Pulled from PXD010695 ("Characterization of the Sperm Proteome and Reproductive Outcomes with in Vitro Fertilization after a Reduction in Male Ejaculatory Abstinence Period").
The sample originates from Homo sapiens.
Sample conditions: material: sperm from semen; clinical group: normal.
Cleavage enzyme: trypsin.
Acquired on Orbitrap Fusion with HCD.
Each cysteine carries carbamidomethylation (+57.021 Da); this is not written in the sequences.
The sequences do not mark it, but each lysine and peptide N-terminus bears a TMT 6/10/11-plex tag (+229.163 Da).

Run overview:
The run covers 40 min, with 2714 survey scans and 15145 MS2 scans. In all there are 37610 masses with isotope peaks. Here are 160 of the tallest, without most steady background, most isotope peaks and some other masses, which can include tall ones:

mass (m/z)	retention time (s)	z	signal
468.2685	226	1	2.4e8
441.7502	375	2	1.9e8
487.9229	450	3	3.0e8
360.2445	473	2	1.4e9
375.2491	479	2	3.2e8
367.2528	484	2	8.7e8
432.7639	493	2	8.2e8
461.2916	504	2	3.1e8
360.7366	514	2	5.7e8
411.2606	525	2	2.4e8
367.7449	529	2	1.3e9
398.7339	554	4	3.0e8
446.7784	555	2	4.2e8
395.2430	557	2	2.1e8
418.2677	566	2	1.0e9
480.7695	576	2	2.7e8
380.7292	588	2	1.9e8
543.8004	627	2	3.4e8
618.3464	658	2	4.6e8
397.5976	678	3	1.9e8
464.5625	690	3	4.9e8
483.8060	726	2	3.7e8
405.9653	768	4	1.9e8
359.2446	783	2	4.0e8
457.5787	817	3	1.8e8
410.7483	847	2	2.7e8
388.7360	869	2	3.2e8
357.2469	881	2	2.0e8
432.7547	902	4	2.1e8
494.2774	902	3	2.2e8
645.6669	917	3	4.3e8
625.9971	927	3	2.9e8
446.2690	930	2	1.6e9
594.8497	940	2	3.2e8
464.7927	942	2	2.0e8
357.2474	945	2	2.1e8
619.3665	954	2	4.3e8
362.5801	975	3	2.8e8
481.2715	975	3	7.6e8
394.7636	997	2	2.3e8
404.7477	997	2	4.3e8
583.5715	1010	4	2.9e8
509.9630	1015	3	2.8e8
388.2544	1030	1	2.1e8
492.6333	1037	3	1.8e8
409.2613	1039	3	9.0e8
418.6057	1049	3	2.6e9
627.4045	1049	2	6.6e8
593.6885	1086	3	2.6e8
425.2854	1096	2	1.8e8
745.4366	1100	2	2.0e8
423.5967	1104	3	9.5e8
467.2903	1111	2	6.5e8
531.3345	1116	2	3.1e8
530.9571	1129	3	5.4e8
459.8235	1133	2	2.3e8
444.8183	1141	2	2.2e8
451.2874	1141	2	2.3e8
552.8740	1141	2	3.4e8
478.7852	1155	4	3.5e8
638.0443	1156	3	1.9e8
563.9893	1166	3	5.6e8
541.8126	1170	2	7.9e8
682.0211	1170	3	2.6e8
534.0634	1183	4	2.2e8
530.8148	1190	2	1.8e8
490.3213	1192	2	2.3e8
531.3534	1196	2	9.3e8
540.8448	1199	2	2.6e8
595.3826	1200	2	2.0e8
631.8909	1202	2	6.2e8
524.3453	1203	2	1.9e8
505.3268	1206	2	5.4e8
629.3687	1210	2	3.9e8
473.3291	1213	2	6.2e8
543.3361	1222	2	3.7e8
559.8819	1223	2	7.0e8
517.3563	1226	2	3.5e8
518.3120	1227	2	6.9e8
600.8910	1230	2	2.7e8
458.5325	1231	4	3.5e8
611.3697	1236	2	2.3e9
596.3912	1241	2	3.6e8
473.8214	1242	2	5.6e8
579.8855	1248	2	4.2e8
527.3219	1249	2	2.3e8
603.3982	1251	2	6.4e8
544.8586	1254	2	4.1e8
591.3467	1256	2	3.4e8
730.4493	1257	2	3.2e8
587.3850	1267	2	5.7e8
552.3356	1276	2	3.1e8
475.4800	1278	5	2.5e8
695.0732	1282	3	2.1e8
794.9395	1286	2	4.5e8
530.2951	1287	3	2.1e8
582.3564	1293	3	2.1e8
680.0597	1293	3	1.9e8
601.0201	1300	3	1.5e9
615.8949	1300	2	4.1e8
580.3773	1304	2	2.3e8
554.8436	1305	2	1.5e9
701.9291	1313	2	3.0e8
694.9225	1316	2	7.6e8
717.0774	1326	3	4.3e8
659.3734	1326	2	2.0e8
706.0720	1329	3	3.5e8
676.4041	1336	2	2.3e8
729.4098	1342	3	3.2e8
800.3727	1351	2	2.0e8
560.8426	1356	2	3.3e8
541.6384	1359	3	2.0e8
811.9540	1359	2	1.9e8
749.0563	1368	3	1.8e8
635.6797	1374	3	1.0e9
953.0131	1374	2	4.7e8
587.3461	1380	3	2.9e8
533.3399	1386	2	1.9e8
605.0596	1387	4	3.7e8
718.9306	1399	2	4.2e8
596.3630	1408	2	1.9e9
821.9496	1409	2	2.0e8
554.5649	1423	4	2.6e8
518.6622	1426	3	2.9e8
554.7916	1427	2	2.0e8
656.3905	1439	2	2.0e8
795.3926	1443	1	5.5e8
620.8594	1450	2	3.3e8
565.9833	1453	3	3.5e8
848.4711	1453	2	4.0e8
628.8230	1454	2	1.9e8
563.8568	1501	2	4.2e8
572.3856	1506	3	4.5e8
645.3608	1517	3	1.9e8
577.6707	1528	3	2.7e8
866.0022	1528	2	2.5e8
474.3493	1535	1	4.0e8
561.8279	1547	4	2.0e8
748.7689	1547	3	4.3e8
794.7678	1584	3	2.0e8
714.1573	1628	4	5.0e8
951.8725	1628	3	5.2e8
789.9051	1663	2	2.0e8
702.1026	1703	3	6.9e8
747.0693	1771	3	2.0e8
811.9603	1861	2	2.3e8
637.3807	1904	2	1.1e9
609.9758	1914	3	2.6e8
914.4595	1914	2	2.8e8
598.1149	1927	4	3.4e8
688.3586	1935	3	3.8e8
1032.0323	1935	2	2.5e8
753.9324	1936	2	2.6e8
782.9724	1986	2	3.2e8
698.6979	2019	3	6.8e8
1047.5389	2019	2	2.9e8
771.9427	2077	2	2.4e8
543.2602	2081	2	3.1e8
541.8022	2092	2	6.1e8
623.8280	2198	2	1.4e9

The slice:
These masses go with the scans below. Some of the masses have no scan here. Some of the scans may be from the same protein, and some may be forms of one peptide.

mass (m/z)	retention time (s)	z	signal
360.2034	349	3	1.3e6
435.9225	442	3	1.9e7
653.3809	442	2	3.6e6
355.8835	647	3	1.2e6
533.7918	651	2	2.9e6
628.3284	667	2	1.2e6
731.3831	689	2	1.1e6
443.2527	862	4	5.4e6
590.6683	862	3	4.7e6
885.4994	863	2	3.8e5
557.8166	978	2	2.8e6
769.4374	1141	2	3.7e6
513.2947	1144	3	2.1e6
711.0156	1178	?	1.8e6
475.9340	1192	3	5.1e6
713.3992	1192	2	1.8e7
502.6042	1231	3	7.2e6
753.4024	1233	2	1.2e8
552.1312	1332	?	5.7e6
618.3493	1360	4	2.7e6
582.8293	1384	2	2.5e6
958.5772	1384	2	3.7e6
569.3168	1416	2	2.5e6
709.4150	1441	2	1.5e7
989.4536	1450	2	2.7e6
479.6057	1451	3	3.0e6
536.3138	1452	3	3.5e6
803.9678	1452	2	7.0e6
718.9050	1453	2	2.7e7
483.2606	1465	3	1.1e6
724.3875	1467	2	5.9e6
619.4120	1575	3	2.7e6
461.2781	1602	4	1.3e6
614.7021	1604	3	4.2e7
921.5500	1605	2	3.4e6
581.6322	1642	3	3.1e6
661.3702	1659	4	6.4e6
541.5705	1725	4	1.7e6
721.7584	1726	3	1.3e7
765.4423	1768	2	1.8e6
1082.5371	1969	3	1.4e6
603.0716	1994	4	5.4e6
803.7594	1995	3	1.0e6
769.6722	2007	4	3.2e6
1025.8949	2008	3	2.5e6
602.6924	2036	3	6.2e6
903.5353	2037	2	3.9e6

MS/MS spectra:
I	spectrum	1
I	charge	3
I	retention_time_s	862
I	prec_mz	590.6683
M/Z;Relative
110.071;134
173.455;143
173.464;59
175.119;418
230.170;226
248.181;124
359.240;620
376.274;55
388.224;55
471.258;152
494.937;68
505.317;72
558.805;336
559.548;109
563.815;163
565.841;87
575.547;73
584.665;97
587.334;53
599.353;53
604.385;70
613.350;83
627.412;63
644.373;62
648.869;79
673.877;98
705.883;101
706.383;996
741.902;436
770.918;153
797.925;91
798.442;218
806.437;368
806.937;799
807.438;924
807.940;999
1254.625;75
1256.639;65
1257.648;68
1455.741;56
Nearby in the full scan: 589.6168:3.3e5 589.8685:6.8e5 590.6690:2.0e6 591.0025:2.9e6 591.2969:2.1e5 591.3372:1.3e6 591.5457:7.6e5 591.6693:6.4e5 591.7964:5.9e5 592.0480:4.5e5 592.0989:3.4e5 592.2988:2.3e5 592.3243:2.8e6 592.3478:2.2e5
Suggested sequence: GHSEKEVADAIR
P(correct): 0.99
Runners-up: n/a
Source protein: 45 kDa calcium-binding protein (SDF4, Q9BRK5)
Fragment ions: 175.119: y1, 359.240: y3, 644.373: y6, 565.841: y8++, 673.877: y10++, 563.815: b6++, 613.350: b7++, 648.869: b8++, 706.383: b9++, 741.902: b10++, 798.442: b11++, 584.665: precursor-H2O+++, 110.071: immonium H, 230.170: cleaved tag

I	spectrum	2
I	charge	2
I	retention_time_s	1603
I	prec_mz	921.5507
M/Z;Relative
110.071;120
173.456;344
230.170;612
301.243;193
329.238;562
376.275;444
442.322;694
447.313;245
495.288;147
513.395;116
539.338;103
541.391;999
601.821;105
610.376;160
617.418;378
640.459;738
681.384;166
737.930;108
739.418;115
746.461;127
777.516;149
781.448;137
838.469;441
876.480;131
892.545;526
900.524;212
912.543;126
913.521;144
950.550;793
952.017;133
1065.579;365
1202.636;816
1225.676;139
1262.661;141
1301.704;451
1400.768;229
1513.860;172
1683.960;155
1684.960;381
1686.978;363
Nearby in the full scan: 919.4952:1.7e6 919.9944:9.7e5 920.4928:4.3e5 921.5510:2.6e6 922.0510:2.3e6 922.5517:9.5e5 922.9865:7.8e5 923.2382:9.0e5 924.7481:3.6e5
Suggested sequence: VLVVHDGFEGLAK
P(correct): 0.99
Runners-up: n/a
Source protein: ATP-dependent 6-phosphofructokinase, muscle type (PFKM, P08237)
Fragment ions: 376.275: y1, 447.313: y2, 617.418: y4, 746.461: y5, 950.550: y7, 1065.579: y8, 1202.636: y9, 601.821: y9++, 1301.704: y10, 1400.768: y11, 1513.860: y12, 329.238: b1, 442.322: b2, 541.391: b3, 640.459: b4, 777.516: b5, 892.545: b6, 1225.676: b9, 301.243: a1, 513.395: a3, 912.543: precursor-H2O++, 110.071: immonium H, 230.170: cleaved tag

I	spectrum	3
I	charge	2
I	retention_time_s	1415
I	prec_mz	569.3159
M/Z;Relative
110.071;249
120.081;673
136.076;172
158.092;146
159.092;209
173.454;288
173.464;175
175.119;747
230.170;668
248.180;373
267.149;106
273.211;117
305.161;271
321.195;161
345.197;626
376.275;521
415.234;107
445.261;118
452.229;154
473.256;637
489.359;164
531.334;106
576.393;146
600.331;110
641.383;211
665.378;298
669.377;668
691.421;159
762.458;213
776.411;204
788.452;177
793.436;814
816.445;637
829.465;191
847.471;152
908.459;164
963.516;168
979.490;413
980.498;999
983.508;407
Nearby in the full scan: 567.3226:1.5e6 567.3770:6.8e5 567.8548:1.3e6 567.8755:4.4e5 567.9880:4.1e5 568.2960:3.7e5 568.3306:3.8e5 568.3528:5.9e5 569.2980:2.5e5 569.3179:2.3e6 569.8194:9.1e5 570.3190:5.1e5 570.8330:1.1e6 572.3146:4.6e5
Suggested sequence: DQPVFFR
P(correct): 0.99
Runners-up: n/a
Source protein: Autophagy-related protein 2 homolog B (ATG2B, Q96BY7)
Fragment ions: 175.119: y1, 665.378: y5, 793.436: y6, 345.197: b1, 473.256: b2, 669.377: b4, 816.445: b5, 963.516: b6, 158.092: y1-NH3, 305.161: y2-NH3, 452.229: y3-NH3, 776.411: y6-NH3, 445.261: a2, 641.383: a4, 788.452: a5, 120.081: immonium F, 230.170: cleaved tag
Likely also present: TTVTQSVADSLK, 3+, precursor 570.00. Ions: 376.275: y1, 489.359: y2, 531.334: b3, 576.393: y3, 691.421: y4, 762.458: y5, 847.471: b6

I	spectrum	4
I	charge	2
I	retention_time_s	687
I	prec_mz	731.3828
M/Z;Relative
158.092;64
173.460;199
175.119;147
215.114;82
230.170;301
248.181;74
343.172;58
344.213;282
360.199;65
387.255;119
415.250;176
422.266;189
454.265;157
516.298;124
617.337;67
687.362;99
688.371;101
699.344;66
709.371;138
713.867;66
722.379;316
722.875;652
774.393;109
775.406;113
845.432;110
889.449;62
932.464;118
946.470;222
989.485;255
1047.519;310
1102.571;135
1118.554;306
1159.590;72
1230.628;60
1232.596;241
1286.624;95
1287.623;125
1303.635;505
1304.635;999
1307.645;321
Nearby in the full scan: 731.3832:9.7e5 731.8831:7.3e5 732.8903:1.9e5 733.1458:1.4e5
Suggested sequence: NATGNSASGLGAGR
P(correct): 0.99
Runners-up: n/a
Source protein: Tectonin beta-propeller repeat-containing protein 1 (TECPR1, Q7Z6L1)
Fragment ions: 175.119: y1, 360.199: y4, 617.337: y7, 688.371: y8, 775.406: y9, 889.449: y10, 946.470: y11, 1047.519: y12, 1118.554: y13, 344.213: b1, 415.250: b2, 516.298: b3, 687.362: b5, 774.393: b6, 845.432: b7, 932.464: b8, 989.485: b9, 1102.571: b10, 1159.590: b11, 1230.628: b12, 158.092: y1-NH3, 215.114: y2-NH3, 343.172: y4-NH3, 387.255: a2, 722.379: precursor-H2O++, 722.875: precursor-NH3++, 230.170: cleaved tag

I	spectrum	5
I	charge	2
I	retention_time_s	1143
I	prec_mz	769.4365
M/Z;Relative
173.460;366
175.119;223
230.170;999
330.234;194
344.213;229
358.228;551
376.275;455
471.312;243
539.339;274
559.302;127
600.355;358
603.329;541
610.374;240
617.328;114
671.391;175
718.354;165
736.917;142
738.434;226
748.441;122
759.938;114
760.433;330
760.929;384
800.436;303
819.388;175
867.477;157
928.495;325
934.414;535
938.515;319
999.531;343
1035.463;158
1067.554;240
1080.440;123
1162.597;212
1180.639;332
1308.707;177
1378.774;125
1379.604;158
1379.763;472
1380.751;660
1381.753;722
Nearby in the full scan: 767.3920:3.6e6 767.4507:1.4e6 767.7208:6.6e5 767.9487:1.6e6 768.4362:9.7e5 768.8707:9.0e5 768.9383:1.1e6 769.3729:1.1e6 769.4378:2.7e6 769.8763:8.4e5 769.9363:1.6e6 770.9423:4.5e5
Suggested sequence: QLEAEQAYK
P(correct): 0.99
Runners-up: n/a
Source protein: Cilia- and flagella-associated protein 70 (CFAP70, Q5T0N1)
Fragment ions: 376.275: y1, 539.339: y2, 610.374: y3, 738.434: y4, 867.477: y5, 938.515: y6, 1067.554: y7, 1180.639: y8, 358.228: b1, 471.312: b2, 600.355: b3, 671.391: b4, 800.436: b5, 928.495: b6, 999.531: b7, 1162.597: b8, 330.234: a1, 760.433: precursor-H2O++, 230.170: cleaved tag, 760.929: precursor-H2O++ isotope
Likely also present: NLCSDDTPMVR, 2+, precursor 768.87. Ions: 175.119: y1, 603.329: y5, 617.328: b3, 718.354: y6, 819.388: b5, 934.414: b6, 1035.463: b7, 1080.440: y9

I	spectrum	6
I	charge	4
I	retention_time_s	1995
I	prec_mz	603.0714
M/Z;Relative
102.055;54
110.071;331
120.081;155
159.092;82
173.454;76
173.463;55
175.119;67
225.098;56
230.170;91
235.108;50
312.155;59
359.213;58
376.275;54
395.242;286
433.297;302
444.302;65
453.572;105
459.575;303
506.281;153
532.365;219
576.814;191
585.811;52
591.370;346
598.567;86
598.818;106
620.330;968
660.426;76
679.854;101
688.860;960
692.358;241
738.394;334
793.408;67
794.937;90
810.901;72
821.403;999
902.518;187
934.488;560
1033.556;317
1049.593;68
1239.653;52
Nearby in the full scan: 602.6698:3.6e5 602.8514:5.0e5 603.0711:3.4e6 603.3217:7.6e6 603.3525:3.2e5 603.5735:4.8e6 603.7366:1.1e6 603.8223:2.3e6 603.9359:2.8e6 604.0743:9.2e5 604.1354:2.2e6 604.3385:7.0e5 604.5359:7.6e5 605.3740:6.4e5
Suggested sequence: EFWEIVHSFTDEQKR
P(correct): 0.99
Runners-up: n/a
Source protein: Ubiquitin-protein ligase E3A (UBE3A, Q05086)
Fragment ions: 175.119: y1, 395.242: y4++, 576.814: y7++, 1239.653: y8, 620.330: y8++, 688.860: y9++, 459.575: y9+++, 738.394: y10++, 794.937: y11++, 359.213: b1, 506.281: b2, 692.358: b3, 821.403: b4, 934.488: b5, 1033.556: b6, 585.811: b7++, 810.901: b11++, 679.854: y9-H2O++, 793.408: a4, 598.567: precursor-H2O++++, 598.818: precursor-NH3++++, 225.098: internal-HS, 235.108: internal-SF, 102.055: immonium E, 110.071: immonium H, 120.081: immonium F, 159.092: immonium W, 230.170: cleaved tag
Likely also present: ITFPVDFVTGDKFDENAQVGK, 5+, precursor 603.74. Ions: 376.275: y1, 433.297: y2, 444.302: b2, 532.365: y3, 591.370: b3, 660.426: y4, 902.518: b6, 1049.593: b7

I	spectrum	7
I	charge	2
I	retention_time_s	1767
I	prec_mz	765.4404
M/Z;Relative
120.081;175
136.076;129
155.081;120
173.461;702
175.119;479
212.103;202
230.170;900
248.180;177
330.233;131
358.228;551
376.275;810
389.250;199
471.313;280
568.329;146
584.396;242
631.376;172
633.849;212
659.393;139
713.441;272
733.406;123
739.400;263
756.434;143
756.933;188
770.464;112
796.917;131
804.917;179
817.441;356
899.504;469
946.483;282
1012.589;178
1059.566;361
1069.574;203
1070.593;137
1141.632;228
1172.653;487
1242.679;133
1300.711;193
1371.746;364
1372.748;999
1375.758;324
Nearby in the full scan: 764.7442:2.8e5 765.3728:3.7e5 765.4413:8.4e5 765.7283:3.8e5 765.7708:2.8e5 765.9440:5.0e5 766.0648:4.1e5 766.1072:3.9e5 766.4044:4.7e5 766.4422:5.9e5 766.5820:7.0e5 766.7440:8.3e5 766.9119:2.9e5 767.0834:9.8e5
Suggested sequence: QLLEGELETLR
P(correct): 0.99
Runners-up: n/a
Source protein: Periplakin (PPL, O60437)
Fragment ions: 175.119: y1, 389.250: y3, 631.376: y5, 817.441: y7, 946.483: y8, 1059.566: y9, 1172.653: y10, 358.228: b1, 471.313: b2, 584.396: b3, 713.441: b4, 770.464: b5, 899.504: b6, 1012.589: b7, 1141.632: b8, 1242.679: b9, 330.233: a1, 756.434: precursor-H2O++, 756.933: precursor-NH3++, 230.170: cleaved tag

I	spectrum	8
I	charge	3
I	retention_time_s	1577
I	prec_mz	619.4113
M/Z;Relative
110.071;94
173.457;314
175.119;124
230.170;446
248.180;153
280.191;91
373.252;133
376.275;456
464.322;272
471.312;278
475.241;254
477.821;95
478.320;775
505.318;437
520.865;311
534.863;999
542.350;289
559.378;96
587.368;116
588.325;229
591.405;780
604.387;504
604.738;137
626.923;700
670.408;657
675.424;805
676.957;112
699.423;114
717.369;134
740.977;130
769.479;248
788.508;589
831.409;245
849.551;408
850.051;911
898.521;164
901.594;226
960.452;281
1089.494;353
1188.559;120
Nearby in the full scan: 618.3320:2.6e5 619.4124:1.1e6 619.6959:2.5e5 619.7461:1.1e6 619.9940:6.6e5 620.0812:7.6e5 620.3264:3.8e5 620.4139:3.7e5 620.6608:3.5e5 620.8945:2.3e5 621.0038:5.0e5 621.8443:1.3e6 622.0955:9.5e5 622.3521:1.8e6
Suggested sequence: GKTPLILAVEK
P(correct): 0.99
Runners-up: n/a
Source protein: 2-5A-dependent ribonuclease (RNASEL, Q05823)
Fragment ions: 376.275: y1, 505.318: y2, 604.387: y3, 675.424: y4, 788.508: y5, 901.594: y6, 373.252: b3++, 478.320: b5++, 534.863: b6++, 591.405: b7++, 626.923: b8++, 740.977: b10++, 230.170: cleaved tag

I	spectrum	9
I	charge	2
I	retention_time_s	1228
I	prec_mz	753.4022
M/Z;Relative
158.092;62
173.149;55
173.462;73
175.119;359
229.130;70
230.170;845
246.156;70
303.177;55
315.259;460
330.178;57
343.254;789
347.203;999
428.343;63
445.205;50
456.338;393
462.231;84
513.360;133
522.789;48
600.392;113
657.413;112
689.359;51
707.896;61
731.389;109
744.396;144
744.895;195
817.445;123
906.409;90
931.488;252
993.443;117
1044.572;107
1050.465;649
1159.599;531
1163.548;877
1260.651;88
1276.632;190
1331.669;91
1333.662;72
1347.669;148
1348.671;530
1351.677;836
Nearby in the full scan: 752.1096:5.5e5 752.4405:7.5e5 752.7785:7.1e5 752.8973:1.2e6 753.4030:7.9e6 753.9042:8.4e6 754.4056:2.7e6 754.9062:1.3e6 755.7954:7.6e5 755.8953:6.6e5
Suggested sequence: IIGSGCNLDTAR
P(correct): 0.99
Runners-up: n/a
Source protein: L-lactate dehydrogenase A-like 6B (LDHAL6B, Q9BYZ2)
Fragment ions: 175.119: y1, 246.156: y2, 347.203: y3, 462.231: y4, 689.359: y6, 906.409: y8, 993.443: y9, 1050.465: y10, 1163.548: y11, 343.254: b1, 456.338: b2, 513.360: b3, 600.392: b4, 657.413: b5, 817.445: b6, 931.488: b7, 1044.572: b8, 1159.599: b9, 1260.651: b10, 158.092: y1-NH3, 229.130: y2-NH3, 330.178: y3-NH3, 445.205: y4-NH3, 315.259: a1, 428.343: a2, 744.396: precursor-H2O++, 744.895: precursor-NH3++, 230.170: cleaved tag

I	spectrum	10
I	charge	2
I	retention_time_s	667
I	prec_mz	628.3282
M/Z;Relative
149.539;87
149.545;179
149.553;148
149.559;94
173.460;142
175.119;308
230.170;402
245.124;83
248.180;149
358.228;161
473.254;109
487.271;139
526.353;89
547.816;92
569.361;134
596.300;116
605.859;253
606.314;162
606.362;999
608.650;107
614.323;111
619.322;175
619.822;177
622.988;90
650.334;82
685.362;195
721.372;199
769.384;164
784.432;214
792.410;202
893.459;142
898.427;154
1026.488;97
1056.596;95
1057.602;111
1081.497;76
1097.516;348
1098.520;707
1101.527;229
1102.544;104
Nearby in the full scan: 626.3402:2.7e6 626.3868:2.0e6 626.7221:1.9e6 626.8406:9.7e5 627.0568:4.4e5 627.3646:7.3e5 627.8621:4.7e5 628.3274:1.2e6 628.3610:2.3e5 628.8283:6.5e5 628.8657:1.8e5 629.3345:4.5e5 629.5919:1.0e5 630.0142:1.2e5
Suggested sequence: QEYAATTSR
P(correct): 0.99
Runners-up: n/a
Source protein: SLAIN motif-containing protein 2 (SLAIN2, Q9P270)
Fragment ions: 175.119: y1, 606.314: y6, 769.384: y7, 898.427: y8, 358.228: b1, 487.271: b2, 650.334: b3, 721.372: b4, 792.410: b5, 893.459: b6, 245.124: y2-NH3, 619.322: precursor-H2O++, 230.170: cleaved tag, 619.822: precursor-H2O++ isotope

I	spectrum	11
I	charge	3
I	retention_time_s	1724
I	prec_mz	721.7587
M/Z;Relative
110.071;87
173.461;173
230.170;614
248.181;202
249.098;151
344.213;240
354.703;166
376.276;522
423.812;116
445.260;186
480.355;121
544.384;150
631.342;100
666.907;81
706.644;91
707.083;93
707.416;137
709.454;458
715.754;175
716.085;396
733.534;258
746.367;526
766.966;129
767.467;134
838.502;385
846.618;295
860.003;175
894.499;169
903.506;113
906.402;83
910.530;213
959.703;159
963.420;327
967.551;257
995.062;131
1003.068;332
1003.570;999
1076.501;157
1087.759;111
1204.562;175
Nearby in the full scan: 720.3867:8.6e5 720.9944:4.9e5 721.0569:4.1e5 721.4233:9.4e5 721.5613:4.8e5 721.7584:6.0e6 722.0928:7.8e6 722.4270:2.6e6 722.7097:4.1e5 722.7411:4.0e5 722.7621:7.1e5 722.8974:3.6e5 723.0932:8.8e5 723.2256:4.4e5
Suggested sequence: NTWDCGLQILKK
P(correct): 0.99
Runners-up: n/a
Source protein: Tricarboxylate transport protein, mitochondrial (SLC25A1, P53007)
Fragment ions: 376.276: y1, 733.534: y2, 846.618: y3, 423.812: y3++, 959.703: y4, 480.355: y4++, 1087.759: y5, 544.384: y5++, 709.454: y8++, 766.966: y9++, 860.003: y10++, 910.530: y11++, 344.213: b1, 445.260: b2, 631.342: b3, 746.367: b4, 906.402: b5, 963.420: b6, 1076.501: b7, 1204.562: b8, 894.499: b11++, 715.754: precursor-H2O+++, 716.085: precursor-NH3+++, 230.170: cleaved tag, 767.467: y9++ isotope

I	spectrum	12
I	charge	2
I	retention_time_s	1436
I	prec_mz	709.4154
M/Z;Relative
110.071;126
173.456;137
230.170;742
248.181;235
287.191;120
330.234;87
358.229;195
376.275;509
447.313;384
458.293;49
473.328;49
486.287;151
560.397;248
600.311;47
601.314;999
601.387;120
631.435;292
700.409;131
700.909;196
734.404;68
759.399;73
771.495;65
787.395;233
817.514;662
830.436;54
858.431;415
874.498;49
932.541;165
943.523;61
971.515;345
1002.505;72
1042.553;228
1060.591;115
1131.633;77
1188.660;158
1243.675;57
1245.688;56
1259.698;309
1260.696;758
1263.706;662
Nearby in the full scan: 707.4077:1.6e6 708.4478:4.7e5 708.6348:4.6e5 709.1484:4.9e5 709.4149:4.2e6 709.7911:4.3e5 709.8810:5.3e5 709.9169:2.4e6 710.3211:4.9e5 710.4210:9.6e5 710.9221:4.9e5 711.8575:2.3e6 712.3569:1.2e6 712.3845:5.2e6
Suggested sequence: GAQDWALAK
P(correct): 0.99
Runners-up: n/a
Source protein: Coiled-coil domain-containing protein 183 (CCDC183, Q5T5S1)
Fragment ions: 376.275: y1, 447.313: y2, 560.397: y3, 631.435: y4, 817.514: y5, 932.541: y6, 1060.591: y7, 1131.633: y8, 287.191: b1, 358.229: b2, 486.287: b3, 601.314: b4, 787.395: b5, 858.431: b6, 971.515: b7, 1042.553: b8, 330.234: a2, 458.293: a3, 759.399: a5, 830.436: a6, 943.523: a7, 700.409: precursor-H2O++, 230.170: cleaved tag, 700.909: precursor-H2O++ isotope

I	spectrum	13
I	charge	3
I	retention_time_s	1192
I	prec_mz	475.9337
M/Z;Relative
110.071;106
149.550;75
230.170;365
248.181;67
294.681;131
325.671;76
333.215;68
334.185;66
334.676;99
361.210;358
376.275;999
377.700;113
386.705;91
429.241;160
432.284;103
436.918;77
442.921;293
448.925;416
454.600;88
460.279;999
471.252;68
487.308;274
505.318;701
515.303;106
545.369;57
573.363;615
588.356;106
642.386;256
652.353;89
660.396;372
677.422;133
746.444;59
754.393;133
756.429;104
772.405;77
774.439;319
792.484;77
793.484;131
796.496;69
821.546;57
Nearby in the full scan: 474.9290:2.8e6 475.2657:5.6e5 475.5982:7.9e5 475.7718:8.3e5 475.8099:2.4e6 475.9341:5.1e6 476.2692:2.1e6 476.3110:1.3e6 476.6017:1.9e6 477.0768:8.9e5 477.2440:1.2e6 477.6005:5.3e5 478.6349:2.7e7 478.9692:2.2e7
Suggested sequence: MVLSNM(ox)EK
P(correct): 0.99
Runners-up: n/a
Source protein: Inositol monophosphatase 1 (IMPA1, P29218)
Fragment ions: 376.275: y1, 505.318: y2, 652.353: y3, 361.210: b1, 460.279: b2, 573.363: b3, 660.396: b4, 774.439: b5, 487.308: y2-H2O, 588.356: y3-CH4SO, 642.386: b4-H2O, 756.429: b5-H2O, 333.215: a1, 432.284: a2, 545.369: a3, 746.444: a5, 454.600: precursor-CH4SO+++, 230.170: cleaved tag

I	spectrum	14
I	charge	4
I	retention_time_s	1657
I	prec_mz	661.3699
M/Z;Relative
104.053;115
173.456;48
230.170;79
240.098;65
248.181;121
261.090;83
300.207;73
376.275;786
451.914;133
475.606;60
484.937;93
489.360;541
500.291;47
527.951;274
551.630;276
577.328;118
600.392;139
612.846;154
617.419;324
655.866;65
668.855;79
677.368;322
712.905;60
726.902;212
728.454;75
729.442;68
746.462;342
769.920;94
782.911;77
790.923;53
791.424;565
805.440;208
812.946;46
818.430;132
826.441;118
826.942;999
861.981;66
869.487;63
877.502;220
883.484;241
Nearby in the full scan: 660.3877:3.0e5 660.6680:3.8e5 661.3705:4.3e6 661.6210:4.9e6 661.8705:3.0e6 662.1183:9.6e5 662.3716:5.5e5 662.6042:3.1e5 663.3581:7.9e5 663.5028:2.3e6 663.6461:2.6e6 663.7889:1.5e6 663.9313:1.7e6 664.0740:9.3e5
Suggested sequence: unknown

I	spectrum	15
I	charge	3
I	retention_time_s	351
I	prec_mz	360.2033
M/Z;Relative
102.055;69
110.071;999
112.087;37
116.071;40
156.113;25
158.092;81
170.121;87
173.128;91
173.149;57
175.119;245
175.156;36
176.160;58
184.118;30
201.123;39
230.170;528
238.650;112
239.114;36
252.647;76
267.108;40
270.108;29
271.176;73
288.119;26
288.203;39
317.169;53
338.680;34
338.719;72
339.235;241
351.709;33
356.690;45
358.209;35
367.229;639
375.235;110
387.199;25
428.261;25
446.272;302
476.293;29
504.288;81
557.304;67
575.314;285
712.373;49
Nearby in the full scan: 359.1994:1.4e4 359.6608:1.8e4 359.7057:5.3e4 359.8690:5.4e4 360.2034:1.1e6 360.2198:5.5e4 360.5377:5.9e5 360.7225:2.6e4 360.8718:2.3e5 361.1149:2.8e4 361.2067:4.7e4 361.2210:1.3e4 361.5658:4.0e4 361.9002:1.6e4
Suggested sequence: HHEASIR
P(correct): 0.99
Runners-up: n/a
Source protein: Nuclear pore membrane glycoprotein 210 (NUP210, Q8TEM1)
Fragment ions: 175.119: y1, 288.203: y2, 375.235: y3, 446.272: y4, 575.314: y5, 712.373: y6, 356.690: y6++, 367.229: b1, 184.118: b1++, 504.288: b2, 252.647: b2++, 317.169: b3++, 158.092: y1-NH3, 271.176: y2-NH3, 358.209: y3-NH3, 428.261: y4-H2O, 557.304: y5-H2O, 387.199: b5-H2O++, 339.235: a1, 476.293: a2, 173.128: internal-SI-CO, 201.123: internal-SI, 239.114: internal-HE-CO, 267.108: internal-HE, 270.108: internal-EAS-H2O, 288.119: internal-EAS, 102.055: immonium E, 110.071: immonium H, 112.087: immonium R-NH3, 230.170: cleaved tag

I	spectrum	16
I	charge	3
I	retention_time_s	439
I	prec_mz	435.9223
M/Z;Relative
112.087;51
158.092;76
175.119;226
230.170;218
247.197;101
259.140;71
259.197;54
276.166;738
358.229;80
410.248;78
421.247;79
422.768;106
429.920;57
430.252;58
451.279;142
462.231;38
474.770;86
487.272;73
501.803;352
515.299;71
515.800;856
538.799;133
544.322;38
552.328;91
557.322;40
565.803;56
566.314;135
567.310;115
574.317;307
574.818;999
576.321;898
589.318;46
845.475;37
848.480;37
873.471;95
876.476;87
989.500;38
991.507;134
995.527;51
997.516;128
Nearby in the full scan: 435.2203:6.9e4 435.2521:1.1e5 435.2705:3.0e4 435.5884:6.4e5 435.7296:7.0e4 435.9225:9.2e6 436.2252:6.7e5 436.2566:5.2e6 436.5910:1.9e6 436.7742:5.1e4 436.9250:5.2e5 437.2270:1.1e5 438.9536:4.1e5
Suggested sequence: QEKGETR
P(correct): 0.99
Runners-up: n/a
Source protein: L-lactate dehydrogenase A-like 6B (LDHAL6B, Q9BYZ2)
Fragment ions: 175.119: y1, 276.166: y2, 462.231: y4, 410.248: y5++, 474.770: y6++, 358.229: b1, 487.272: b2, 422.768: b3++, 451.279: b4++, 515.800: b5++, 158.092: y1-NH3, 259.140: y2-NH3, 557.322: b6-H2O++, 429.920: precursor-H2O+++, 112.087: immonium R-NH3, 230.170: cleaved tag, 430.252: precursor-H2O+++ isotope

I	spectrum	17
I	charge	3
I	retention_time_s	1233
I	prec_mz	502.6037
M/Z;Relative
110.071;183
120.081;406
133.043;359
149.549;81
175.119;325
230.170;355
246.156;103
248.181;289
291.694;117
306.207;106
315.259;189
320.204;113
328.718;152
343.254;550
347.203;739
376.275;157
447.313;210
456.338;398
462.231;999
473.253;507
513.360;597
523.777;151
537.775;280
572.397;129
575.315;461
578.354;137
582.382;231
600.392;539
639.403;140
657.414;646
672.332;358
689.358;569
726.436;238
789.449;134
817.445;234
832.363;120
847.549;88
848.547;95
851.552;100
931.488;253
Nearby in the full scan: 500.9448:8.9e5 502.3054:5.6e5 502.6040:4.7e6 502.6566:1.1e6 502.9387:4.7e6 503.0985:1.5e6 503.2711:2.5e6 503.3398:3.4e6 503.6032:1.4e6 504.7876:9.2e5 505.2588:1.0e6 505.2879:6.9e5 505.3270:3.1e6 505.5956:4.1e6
Same neutral mass as scan 9, in a different charge state and at about the same time. Recurring here: scan 9's b5, b6, b7, y1, y2, y3, y4 and y6.
Suggested sequence: IIGSGCNLDTAR
P(correct): 0.99
Runners-up: n/a
Source protein: L-lactate dehydrogenase A-like 6B (LDHAL6B, Q9BYZ2)
Fragment ions: 175.119: y1, 246.156: y2, 347.203: y3, 462.231: y4, 575.315: y5, 689.358: y6, 343.254: b1, 456.338: b2, 513.360: b3, 600.392: b4, 657.414: b5, 817.445: b6, 931.488: b7, 672.332: y6-NH3, 832.363: y7-NH3, 582.382: b4-H2O, 639.403: b5-H2O, 315.259: a1, 572.397: a4, 789.449: a6, 133.043: immonium C(cam), 230.170: cleaved tag

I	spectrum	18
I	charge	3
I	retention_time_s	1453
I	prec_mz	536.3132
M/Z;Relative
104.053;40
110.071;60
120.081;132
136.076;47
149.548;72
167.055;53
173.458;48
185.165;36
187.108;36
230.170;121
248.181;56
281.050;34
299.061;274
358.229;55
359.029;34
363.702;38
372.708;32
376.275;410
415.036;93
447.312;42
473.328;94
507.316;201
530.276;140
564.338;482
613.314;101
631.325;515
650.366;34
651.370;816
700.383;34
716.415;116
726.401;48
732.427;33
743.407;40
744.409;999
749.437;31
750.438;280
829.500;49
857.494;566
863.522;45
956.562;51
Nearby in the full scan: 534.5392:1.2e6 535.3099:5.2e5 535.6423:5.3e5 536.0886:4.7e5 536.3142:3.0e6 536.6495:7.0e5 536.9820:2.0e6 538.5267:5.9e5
Suggested sequence: QGDTILVSGMK
P(correct): 0.99
Runners-up: n/a
Source protein: Nuclear pore membrane glycoprotein 210 (NUP210, Q8TEM1)
Fragment ions: 376.275: y1, 507.316: y2, 564.338: y3, 651.370: y4, 750.438: y5, 863.522: y6, 358.229: b1, 530.276: b3, 631.325: b4, 744.409: b5, 857.494: b6, 956.562: b7, 732.427: y5-H2O, 613.314: b4-H2O, 726.401: b5-H2O, 716.415: a5, 829.500: a6, 187.108: internal-VS, 104.053: immonium M, 230.170: cleaved tag

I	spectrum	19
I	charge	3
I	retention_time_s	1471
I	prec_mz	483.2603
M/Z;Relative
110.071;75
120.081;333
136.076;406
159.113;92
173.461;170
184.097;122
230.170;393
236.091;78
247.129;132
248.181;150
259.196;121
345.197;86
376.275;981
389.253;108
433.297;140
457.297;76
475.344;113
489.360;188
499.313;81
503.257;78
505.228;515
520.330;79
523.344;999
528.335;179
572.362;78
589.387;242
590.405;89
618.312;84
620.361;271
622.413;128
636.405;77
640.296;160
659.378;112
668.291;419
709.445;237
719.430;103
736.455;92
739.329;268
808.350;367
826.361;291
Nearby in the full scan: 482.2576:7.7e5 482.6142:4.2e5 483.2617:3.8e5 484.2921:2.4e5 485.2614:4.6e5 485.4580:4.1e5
Suggested sequence: DCYASVFK
P(correct): 0.99
Runners-up: n/a
Source protein: CTP synthase 2 (CTPS2, Q9NRF8)
Fragment ions: 376.275: y1, 523.344: y2, 622.413: y3, 709.445: y4, 345.197: b1, 505.228: b2, 668.291: b3, 739.329: b4, 826.361: b5, 808.350: b5-H2O, 640.296: a3, 120.081: immonium F, 136.076: immonium Y, 230.170: cleaved tag
Likely also present: GAVAMAETLK, 3+, precursor 483.62. Ions: 457.297: b3, 489.360: y2, 528.335: b4, 590.405: y3, 659.378: b5

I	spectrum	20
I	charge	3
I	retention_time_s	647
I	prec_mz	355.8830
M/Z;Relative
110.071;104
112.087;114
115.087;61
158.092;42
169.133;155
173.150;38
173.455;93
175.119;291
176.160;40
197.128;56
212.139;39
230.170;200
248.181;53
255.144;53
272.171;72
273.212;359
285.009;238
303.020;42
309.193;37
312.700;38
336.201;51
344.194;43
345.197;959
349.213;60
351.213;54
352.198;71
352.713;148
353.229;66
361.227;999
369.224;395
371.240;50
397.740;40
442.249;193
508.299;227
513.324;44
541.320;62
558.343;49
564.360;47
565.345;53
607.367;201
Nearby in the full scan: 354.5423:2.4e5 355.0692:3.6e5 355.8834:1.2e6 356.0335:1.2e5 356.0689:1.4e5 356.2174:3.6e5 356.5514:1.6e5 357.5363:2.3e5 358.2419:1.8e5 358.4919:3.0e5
Suggested sequence: DPVRPPR
P(correct): 0.99
Runners-up: n/a
Source protein: RING finger and SPRY domain-containing protein 1 (RSPRY1, Q96DX4)
Fragment ions: 175.119: y1, 272.171: y2, 369.224: y3, 312.700: y5++, 361.227: y6++, 345.197: b1, 442.249: b2, 541.320: b3, 349.213: b4++, 397.740: b5++, 158.092: y1-NH3, 255.144: y2-NH3, 351.213: y3-H2O, 352.198: y3-NH3, 508.299: y4-NH3, 607.367: y5-NH3, 352.713: y6-NH3++, 513.324: a3, 169.133: internal-PV-CO, 197.128: internal-PV, 353.229: internal-PVR, 112.087: immonium R-NH3, 230.170: cleaved tag

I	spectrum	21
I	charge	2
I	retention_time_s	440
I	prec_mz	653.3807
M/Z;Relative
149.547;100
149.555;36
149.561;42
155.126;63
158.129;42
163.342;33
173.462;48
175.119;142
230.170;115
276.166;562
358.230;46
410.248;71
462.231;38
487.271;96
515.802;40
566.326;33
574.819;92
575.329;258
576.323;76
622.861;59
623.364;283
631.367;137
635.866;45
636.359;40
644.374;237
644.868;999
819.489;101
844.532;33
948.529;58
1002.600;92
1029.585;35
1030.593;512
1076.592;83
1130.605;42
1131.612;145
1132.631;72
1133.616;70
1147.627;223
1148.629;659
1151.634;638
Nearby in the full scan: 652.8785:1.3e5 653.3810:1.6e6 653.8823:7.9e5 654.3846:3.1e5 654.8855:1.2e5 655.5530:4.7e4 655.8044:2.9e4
The same neutral mass as scan 16, in a different charge state and at about the same time. The peaks in common include that scan's b1, b2, b5++, y1, y2, y4 and y5++.
Suggested sequence: QEKGETR
P(correct): 0.95
Runners-up: n/a
Source protein: L-lactate dehydrogenase A-like 6B (LDHAL6B, Q9BYZ2)
Fragment ions: 175.119: y1, 276.166: y2, 462.231: y4, 819.489: y5, 410.248: y5++, 948.529: y6, 358.230: b1, 487.271: b2, 844.532: b3, 1030.593: b5, 515.802: b5++, 566.326: b6++, 1002.600: a5, 644.374: precursor-H2O++, 644.868: precursor-NH3++, 230.170: cleaved tag

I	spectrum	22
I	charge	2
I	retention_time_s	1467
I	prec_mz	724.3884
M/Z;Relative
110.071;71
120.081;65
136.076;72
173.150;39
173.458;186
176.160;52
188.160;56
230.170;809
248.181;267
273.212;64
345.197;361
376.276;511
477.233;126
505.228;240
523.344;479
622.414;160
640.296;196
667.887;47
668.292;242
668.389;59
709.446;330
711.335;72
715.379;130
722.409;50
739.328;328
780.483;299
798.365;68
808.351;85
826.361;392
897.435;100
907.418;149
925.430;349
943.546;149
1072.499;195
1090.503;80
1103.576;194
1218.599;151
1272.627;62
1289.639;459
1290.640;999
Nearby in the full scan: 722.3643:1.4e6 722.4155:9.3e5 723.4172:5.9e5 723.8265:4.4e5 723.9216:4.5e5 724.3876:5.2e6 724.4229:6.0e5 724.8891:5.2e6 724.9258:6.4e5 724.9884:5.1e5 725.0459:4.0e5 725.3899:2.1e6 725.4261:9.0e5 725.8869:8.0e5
The same neutral mass as scan 19, at another charge and at about the same time. Shared peaks include scan 19's b2, b3, b4, b5, y1, y2, y3 and y4.
Suggested sequence: DCYASVFK
P(correct): 0.99
Runners-up: n/a
Source protein: CTP synthase 2 (CTPS2, Q9NRF8)
Fragment ions: 376.276: y1, 523.344: y2, 622.414: y3, 709.446: y4, 780.483: y5, 943.546: y6, 1103.576: y7, 345.197: b1, 505.228: b2, 668.292: b3, 739.328: b4, 826.361: b5, 925.430: b6, 1072.499: b7, 808.351: b5-H2O, 907.418: b6-H2O, 477.233: a2, 640.296: a3, 711.335: a4, 798.365: a5, 897.435: a6, 715.379: precursor-H2O++, 120.081: immonium F, 136.076: immonium Y, 230.170: cleaved tag

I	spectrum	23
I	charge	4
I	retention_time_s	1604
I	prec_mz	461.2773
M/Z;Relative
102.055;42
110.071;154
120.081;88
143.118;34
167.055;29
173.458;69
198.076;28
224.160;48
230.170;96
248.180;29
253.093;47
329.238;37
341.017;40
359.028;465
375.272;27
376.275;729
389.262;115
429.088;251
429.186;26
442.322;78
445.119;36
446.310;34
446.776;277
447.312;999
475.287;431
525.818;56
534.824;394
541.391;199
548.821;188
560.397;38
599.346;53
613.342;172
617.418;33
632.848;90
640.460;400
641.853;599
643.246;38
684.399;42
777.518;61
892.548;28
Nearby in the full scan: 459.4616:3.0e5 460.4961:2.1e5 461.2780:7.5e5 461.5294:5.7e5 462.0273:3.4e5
Same neutral mass as scan 2, at another charge and at about the same time. Recurring here: scan 2's b2, b3, b4, b5, b6, y1, y2 and y4.
Suggested sequence: VLVVHDGFEGLAK
P(correct): 0.99
Runners-up: n/a
Source protein: ATP-dependent 6-phosphofructokinase, muscle type (PFKM, P08237)
Fragment ions: 376.275: y1, 447.312: y2, 224.160: y2++, 560.397: y3, 617.418: y4, 329.238: b1, 442.322: b2, 541.391: b3, 640.460: b4, 777.518: b5, 389.262: b5++, 892.548: b6, 446.776: b6++, 475.287: b7++, 548.821: b8++, 613.342: b9++, 641.853: b10++, 632.848: b10-H2O++, 253.093: internal-HD, 102.055: immonium E, 110.071: immonium H, 120.081: immonium F, 230.170: cleaved tag

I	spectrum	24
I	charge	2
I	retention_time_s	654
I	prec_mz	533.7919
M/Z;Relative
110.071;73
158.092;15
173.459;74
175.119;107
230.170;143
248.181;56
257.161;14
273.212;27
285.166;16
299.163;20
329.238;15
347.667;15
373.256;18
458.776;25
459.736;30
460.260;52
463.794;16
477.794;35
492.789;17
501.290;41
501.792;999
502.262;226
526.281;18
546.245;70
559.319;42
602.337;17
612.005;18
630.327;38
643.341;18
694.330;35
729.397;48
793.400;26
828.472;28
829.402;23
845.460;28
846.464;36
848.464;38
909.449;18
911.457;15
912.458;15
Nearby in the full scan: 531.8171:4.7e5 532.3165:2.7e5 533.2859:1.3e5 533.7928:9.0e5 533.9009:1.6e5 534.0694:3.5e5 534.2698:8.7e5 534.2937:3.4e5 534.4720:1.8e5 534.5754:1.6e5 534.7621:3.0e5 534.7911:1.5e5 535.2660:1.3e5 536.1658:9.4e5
Suggested sequence: STM(ox)EVVR
P(correct): 0.90
Runners-up: n/a
Source protein: Coiled-coil domain-containing protein 183 (CCDC183, Q5T5S1)
Fragment ions: 175.119: y1, 373.256: y3, 694.330: b4, 793.400: b5, 158.092: y1-NH3, 257.161: y2-NH3, 501.290: b3-CH4SO, 630.327: b4-CH4SO, 729.397: b5-CH4SO, 828.472: b6-CH4SO, 501.792: precursor-CH4SO++, 230.170: cleaved tag

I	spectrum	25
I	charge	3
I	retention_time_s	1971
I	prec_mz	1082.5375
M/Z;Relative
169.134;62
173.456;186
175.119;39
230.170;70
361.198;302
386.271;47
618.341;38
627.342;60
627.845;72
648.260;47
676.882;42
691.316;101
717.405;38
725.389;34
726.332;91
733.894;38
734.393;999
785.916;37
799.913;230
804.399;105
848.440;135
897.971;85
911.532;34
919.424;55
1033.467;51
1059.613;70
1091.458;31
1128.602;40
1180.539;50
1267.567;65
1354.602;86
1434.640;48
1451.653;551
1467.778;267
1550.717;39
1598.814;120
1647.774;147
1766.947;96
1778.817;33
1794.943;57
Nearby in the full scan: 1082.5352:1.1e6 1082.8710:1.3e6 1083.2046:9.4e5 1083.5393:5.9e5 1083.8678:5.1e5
Suggested sequence: RPLWESGPTVDMPVPSSFNDISQDWR
P(correct): 0.99
Runners-up: n/a
Source protein: Beta-glucuronidase (GUSB, P08236)
Fragment ions: 175.119: y1, 361.198: y2, 691.316: y5, 804.399: y6, 919.424: y7, 1033.467: y8, 1180.539: y9, 1267.567: y10, 1354.602: y11, 1451.653: y12, 726.332: y12++, 1550.717: y13, 1647.774: y14, 1778.817: y15, 386.271: b1, 911.532: b5, 627.342: b9++, 676.882: b10++, 1467.778: b11, 734.393: b11++, 1598.814: b12, 799.913: b12++, 848.440: b13++, 1794.943: b14, 897.971: b14++, 1434.640: y12-NH3, 618.341: b9-H2O++, 725.389: b11-H2O++, 1766.947: a14, 648.260: internal-PSSFND, 230.170: cleaved tag, 627.845: b9++ isotope

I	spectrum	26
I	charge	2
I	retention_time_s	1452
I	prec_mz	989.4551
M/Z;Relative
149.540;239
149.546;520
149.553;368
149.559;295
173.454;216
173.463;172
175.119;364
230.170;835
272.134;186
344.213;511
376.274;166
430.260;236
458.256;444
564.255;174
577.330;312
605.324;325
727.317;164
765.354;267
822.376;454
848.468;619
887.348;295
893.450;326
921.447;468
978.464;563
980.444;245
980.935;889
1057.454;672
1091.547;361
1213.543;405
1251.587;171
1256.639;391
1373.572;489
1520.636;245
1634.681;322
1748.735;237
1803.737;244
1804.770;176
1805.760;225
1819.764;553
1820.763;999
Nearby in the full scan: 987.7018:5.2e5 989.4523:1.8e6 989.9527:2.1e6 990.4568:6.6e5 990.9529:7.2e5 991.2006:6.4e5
Suggested sequence: NNFCGVGICYGSMNR
P(correct): 0.99
Runners-up: n/a
Source protein: E3 ubiquitin/ISG15 ligase TRIM25 (TRIM25, Q14258)
Fragment ions: 175.119: y1, 564.255: y5, 727.317: y6, 887.348: y7, 1057.454: y9, 1213.543: y11, 1373.572: y12, 1520.636: y13, 1634.681: y14, 344.213: b1, 458.256: b2, 605.324: b3, 765.354: b4, 822.376: b5, 921.447: b6, 978.464: b7, 1091.547: b8, 1251.587: b9, 272.134: y2-NH3, 430.260: a2, 577.330: a3, 893.450: a6, 980.444: precursor-H2O++, 980.935: precursor-NH3++, 230.170: cleaved tag

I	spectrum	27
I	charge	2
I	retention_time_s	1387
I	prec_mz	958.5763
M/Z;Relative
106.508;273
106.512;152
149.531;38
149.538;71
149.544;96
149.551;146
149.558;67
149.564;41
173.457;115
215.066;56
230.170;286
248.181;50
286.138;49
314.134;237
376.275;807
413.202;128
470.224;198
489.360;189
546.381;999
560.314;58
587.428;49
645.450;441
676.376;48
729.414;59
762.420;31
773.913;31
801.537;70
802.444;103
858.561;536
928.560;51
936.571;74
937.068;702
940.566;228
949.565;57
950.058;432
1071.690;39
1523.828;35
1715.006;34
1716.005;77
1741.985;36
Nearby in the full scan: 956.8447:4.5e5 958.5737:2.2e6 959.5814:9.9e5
Suggested sequence: no reliable match

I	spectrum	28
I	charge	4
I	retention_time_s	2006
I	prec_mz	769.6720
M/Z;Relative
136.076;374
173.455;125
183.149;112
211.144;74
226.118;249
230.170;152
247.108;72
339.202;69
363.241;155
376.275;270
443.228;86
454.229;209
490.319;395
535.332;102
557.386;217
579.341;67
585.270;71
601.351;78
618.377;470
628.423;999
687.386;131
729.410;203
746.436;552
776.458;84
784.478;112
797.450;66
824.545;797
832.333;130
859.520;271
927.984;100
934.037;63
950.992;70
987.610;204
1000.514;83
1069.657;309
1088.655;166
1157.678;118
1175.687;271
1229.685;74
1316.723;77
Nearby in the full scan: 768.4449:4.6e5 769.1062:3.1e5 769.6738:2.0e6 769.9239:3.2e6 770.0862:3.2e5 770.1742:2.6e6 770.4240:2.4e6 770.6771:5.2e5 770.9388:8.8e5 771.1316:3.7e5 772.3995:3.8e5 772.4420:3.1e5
Suggested sequence: LTLAPVYTSPQLDMSCPLLQQNK
P(correct): 0.99
Runners-up: n/a
Source protein: Nuclear pore membrane glycoprotein 210 (NUP210, Q8TEM1)
Fragment ions: 376.275: y1, 490.319: y2, 618.377: y3, 746.436: y4, 859.520: y5, 1069.657: y7, 535.332: y7++, 1229.685: y8, 1316.723: y9, 950.992: y14++, 557.386: b3, 628.423: b4, 824.545: b6, 987.610: b7, 1088.655: b8, 1175.687: b9, 601.351: y3-NH3, 729.410: y4-NH3, 1157.678: b9-H2O, 183.149: internal-PL-CO, 211.144: internal-PL, 226.118: internal-PQ, 339.202: internal-PQL, 454.229: internal-PQLD, 585.270: internal-PQLDM, 136.076: immonium Y, 230.170: cleaved tag

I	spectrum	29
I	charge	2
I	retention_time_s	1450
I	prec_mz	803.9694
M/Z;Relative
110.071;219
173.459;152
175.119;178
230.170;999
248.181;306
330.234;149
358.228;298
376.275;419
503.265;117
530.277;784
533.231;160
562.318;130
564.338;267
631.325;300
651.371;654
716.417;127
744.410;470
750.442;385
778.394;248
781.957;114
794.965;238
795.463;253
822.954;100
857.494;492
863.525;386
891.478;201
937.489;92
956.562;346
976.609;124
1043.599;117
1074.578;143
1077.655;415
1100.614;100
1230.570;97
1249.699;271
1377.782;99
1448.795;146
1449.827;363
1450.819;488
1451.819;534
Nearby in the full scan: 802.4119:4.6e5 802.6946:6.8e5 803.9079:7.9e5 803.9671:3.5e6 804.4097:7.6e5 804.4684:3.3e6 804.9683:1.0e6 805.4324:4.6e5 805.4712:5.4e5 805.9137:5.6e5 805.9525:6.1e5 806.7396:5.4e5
Same neutral mass as scan 18, in a different charge state and at about the same time. Recurring here: scan 18's b5, b6, b7, y1, y3, y4, y5 and y6.
Suggested sequence: QGDTILVSGMK
P(correct): 0.99
Runners-up: n/a
Source protein: Nuclear pore membrane glycoprotein 210 (NUP210, Q8TEM1)
Fragment ions: 376.275: y1, 564.338: y3, 651.371: y4, 750.442: y5, 863.525: y6, 976.609: y7, 1077.655: y8, 1249.699: y10, 358.228: b1, 530.277: b3, 631.325: b4, 744.410: b5, 857.494: b6, 956.562: b7, 1043.599: b8, 1100.614: b9, 330.234: a1, 716.417: a5, 794.965: precursor-H2O++, 230.170: cleaved tag, 795.463: precursor-H2O++ isotope

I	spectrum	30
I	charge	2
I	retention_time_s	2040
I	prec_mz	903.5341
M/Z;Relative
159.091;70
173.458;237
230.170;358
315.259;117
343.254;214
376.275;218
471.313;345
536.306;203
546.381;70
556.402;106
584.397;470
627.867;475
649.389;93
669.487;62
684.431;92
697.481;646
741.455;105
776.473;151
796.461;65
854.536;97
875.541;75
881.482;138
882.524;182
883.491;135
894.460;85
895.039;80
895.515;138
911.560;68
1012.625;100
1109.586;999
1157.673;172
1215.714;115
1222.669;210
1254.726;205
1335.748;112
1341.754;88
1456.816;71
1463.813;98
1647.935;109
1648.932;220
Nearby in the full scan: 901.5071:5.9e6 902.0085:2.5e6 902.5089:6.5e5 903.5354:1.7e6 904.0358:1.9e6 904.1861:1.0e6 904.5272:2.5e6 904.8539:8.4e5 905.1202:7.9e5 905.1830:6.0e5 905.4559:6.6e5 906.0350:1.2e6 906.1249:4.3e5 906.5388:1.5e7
Suggested sequence: LQLLPESFICK
P(correct): 0.99
Runners-up: n/a
Source protein: F-box only protein 7 (FBXO7, Q9Y3I1)
Fragment ions: 376.275: y1, 536.306: y2, 649.389: y3, 796.461: y4, 883.491: y5, 1109.586: y7, 1222.669: y8, 1335.748: y9, 1463.813: y10, 343.254: b1, 471.313: b2, 584.397: b3, 697.481: b4, 1157.673: b8, 315.259: a1, 556.402: a3, 669.487: a4, 230.170: cleaved tag

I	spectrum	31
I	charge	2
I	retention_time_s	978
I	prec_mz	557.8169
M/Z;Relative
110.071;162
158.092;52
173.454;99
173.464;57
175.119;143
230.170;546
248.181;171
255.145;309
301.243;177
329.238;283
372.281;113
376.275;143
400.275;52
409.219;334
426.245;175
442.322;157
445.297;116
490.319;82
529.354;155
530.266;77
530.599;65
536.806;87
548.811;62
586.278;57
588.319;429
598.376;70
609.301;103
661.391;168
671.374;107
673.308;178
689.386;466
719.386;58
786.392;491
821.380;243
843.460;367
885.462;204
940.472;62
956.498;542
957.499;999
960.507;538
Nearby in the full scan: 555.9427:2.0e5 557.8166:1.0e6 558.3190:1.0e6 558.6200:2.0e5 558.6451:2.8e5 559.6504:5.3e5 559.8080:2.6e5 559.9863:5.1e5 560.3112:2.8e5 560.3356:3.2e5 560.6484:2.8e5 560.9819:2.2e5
Suggested sequence: VLSCPGPR
P(correct): 0.99
Runners-up: n/a
Source protein: Protein phosphatase 1 regulatory subunit 3G (PPP1R3G, B7ZBB8)
Fragment ions: 175.119: y1, 426.245: y4, 586.278: y5, 673.308: y6, 786.392: y7, 329.238: b1, 442.322: b2, 529.354: b3, 689.386: b4, 843.460: b6, 158.092: y1-NH3, 255.145: y2-NH3, 409.219: y4-NH3, 671.374: b4-H2O, 301.243: a1, 661.391: a4, 548.811: precursor-H2O++, 230.170: cleaved tag

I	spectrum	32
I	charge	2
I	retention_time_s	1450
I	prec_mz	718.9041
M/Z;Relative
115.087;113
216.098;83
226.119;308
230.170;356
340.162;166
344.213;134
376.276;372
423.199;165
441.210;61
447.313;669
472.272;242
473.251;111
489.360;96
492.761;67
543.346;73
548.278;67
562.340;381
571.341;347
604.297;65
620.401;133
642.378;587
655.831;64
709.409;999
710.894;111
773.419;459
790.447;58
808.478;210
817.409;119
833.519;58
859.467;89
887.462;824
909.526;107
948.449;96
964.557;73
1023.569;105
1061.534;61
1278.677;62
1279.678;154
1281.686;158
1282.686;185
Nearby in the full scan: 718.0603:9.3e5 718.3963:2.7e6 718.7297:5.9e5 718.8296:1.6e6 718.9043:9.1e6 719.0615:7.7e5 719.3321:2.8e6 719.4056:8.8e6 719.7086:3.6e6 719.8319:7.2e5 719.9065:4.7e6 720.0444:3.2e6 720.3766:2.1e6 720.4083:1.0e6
Suggested sequence: NEMNVMLK
P(correct): 0.99
Runners-up: n/a
Source protein: Inositol monophosphatase 1 (IMPA1, P29218)
Fragment ions: 376.276: y1, 489.360: y2, 620.401: y3, 833.519: y5, 964.557: y6, 344.213: b1, 473.251: b2, 604.297: b3, 817.409: b5, 948.449: b6, 1061.534: b7, 230.170: cleaved tag

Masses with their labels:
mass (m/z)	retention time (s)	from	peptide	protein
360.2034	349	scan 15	HHEASIR	NUP210
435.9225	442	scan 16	QEKGETR	LDHAL6B
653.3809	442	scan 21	QEKGETR	LDHAL6B
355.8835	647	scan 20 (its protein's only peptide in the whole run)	DPVRPPR	RSPRY1 (rests on one peptide)
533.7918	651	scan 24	STM(ox)EVVR	CCDC183
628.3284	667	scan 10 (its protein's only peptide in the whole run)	QEYAATTSR	SLAIN2 (rests on one peptide)
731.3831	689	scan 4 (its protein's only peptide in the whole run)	NATGNSASGLGAGR	TECPR1 (rests on one peptide)
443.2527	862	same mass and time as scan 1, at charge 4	GHSEKEVADAIR	SDF4
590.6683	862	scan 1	GHSEKEVADAIR	SDF4
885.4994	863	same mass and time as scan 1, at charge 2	GHSEKEVADAIR	SDF4
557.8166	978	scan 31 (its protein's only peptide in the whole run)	VLSCPGPR	PPP1R3G (rests on one peptide)
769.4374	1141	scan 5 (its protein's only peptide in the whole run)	QLEAEQAYK	CFAP70 (rests on one peptide)
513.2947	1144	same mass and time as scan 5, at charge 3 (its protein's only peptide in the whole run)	QLEAEQAYK	CFAP70 (rests on one peptide)
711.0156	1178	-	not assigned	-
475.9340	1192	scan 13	MVLSNM(ox)EK	IMPA1
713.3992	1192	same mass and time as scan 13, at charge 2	MVLSNM(ox)EK	IMPA1
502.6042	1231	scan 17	IIGSGCNLDTAR	LDHAL6B
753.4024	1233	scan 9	IIGSGCNLDTAR	LDHAL6B
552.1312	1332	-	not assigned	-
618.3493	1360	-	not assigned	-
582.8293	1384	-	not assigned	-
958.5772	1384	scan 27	not assigned	-
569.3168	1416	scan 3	DQPVFFR	ATG2B
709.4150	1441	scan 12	GAQDWALAK	CCDC183
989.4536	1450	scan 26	NNFCGVGICYGSMNR	TRIM25
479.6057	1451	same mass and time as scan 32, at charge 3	NEMNVMLK	IMPA1
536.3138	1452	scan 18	QGDTILVSGMK	NUP210
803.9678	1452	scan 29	QGDTILVSGMK	NUP210
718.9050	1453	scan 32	NEMNVMLK	IMPA1
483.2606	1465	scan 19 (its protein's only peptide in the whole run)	DCYASVFK	CTPS2 (rests on one peptide)
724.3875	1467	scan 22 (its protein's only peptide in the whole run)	DCYASVFK	CTPS2 (rests on one peptide)
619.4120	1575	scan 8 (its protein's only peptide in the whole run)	GKTPLILAVEK	RNASEL (rests on one peptide)
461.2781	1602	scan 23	VLVVHDGFEGLAK	PFKM
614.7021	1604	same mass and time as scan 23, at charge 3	VLVVHDGFEGLAK	PFKM
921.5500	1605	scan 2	VLVVHDGFEGLAK	PFKM
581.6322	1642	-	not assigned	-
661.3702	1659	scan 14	not assigned	-
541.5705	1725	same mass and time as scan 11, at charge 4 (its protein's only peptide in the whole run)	NTWDCGLQILKK	SLC25A1 (rests on one peptide)
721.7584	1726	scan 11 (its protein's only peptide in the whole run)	NTWDCGLQILKK	SLC25A1 (rests on one peptide)
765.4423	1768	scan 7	QLLEGELETLR	PPL
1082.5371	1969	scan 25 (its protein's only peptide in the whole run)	RPLWESGPTVDMPVPSSFNDISQDWR	GUSB (rests on one peptide)
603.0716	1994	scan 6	EFWEIVHSFTDEQKR	UBE3A
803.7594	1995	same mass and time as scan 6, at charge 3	EFWEIVHSFTDEQKR	UBE3A
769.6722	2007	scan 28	LTLAPVYTSPQLDMSCPLLQQNK	NUP210
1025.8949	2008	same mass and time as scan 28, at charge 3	LTLAPVYTSPQLDMSCPLLQQNK	NUP210
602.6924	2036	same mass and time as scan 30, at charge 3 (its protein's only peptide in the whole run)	LQLLPESFICK	FBXO7 (rests on one peptide)
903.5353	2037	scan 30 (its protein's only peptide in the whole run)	LQLLPESFICK	FBXO7 (rests on one peptide)

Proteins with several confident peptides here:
- Scans 9, 16, 17 and 21: 2 peptides of L-lactate dehydrogenase A-like 6B (LDHAL6B, Q9BYZ2). These scans cover residues 149-155 and 207-218 of its 381 residues.
- Scans 12 and 24: 2 peptides of Coiled-coil domain-containing protein 183 (CCDC183, Q5T5S1). These scans cover residues 55-63 and 87-93 of its 534 residues.
- Scans 13 and 32: 2 peptides of Inositol monophosphatase 1 (IMPA1, P29218). These scans cover residues 29-36 and 174-181 of its 277 residues.
- Scans 15, 18, 28 and 29: 3 peptides of Nuclear pore membrane glycoprotein 210 (NUP210, Q8TEM1). These scans cover residues 202-212, 752-774 and 1226-1232 of its 1887 residues.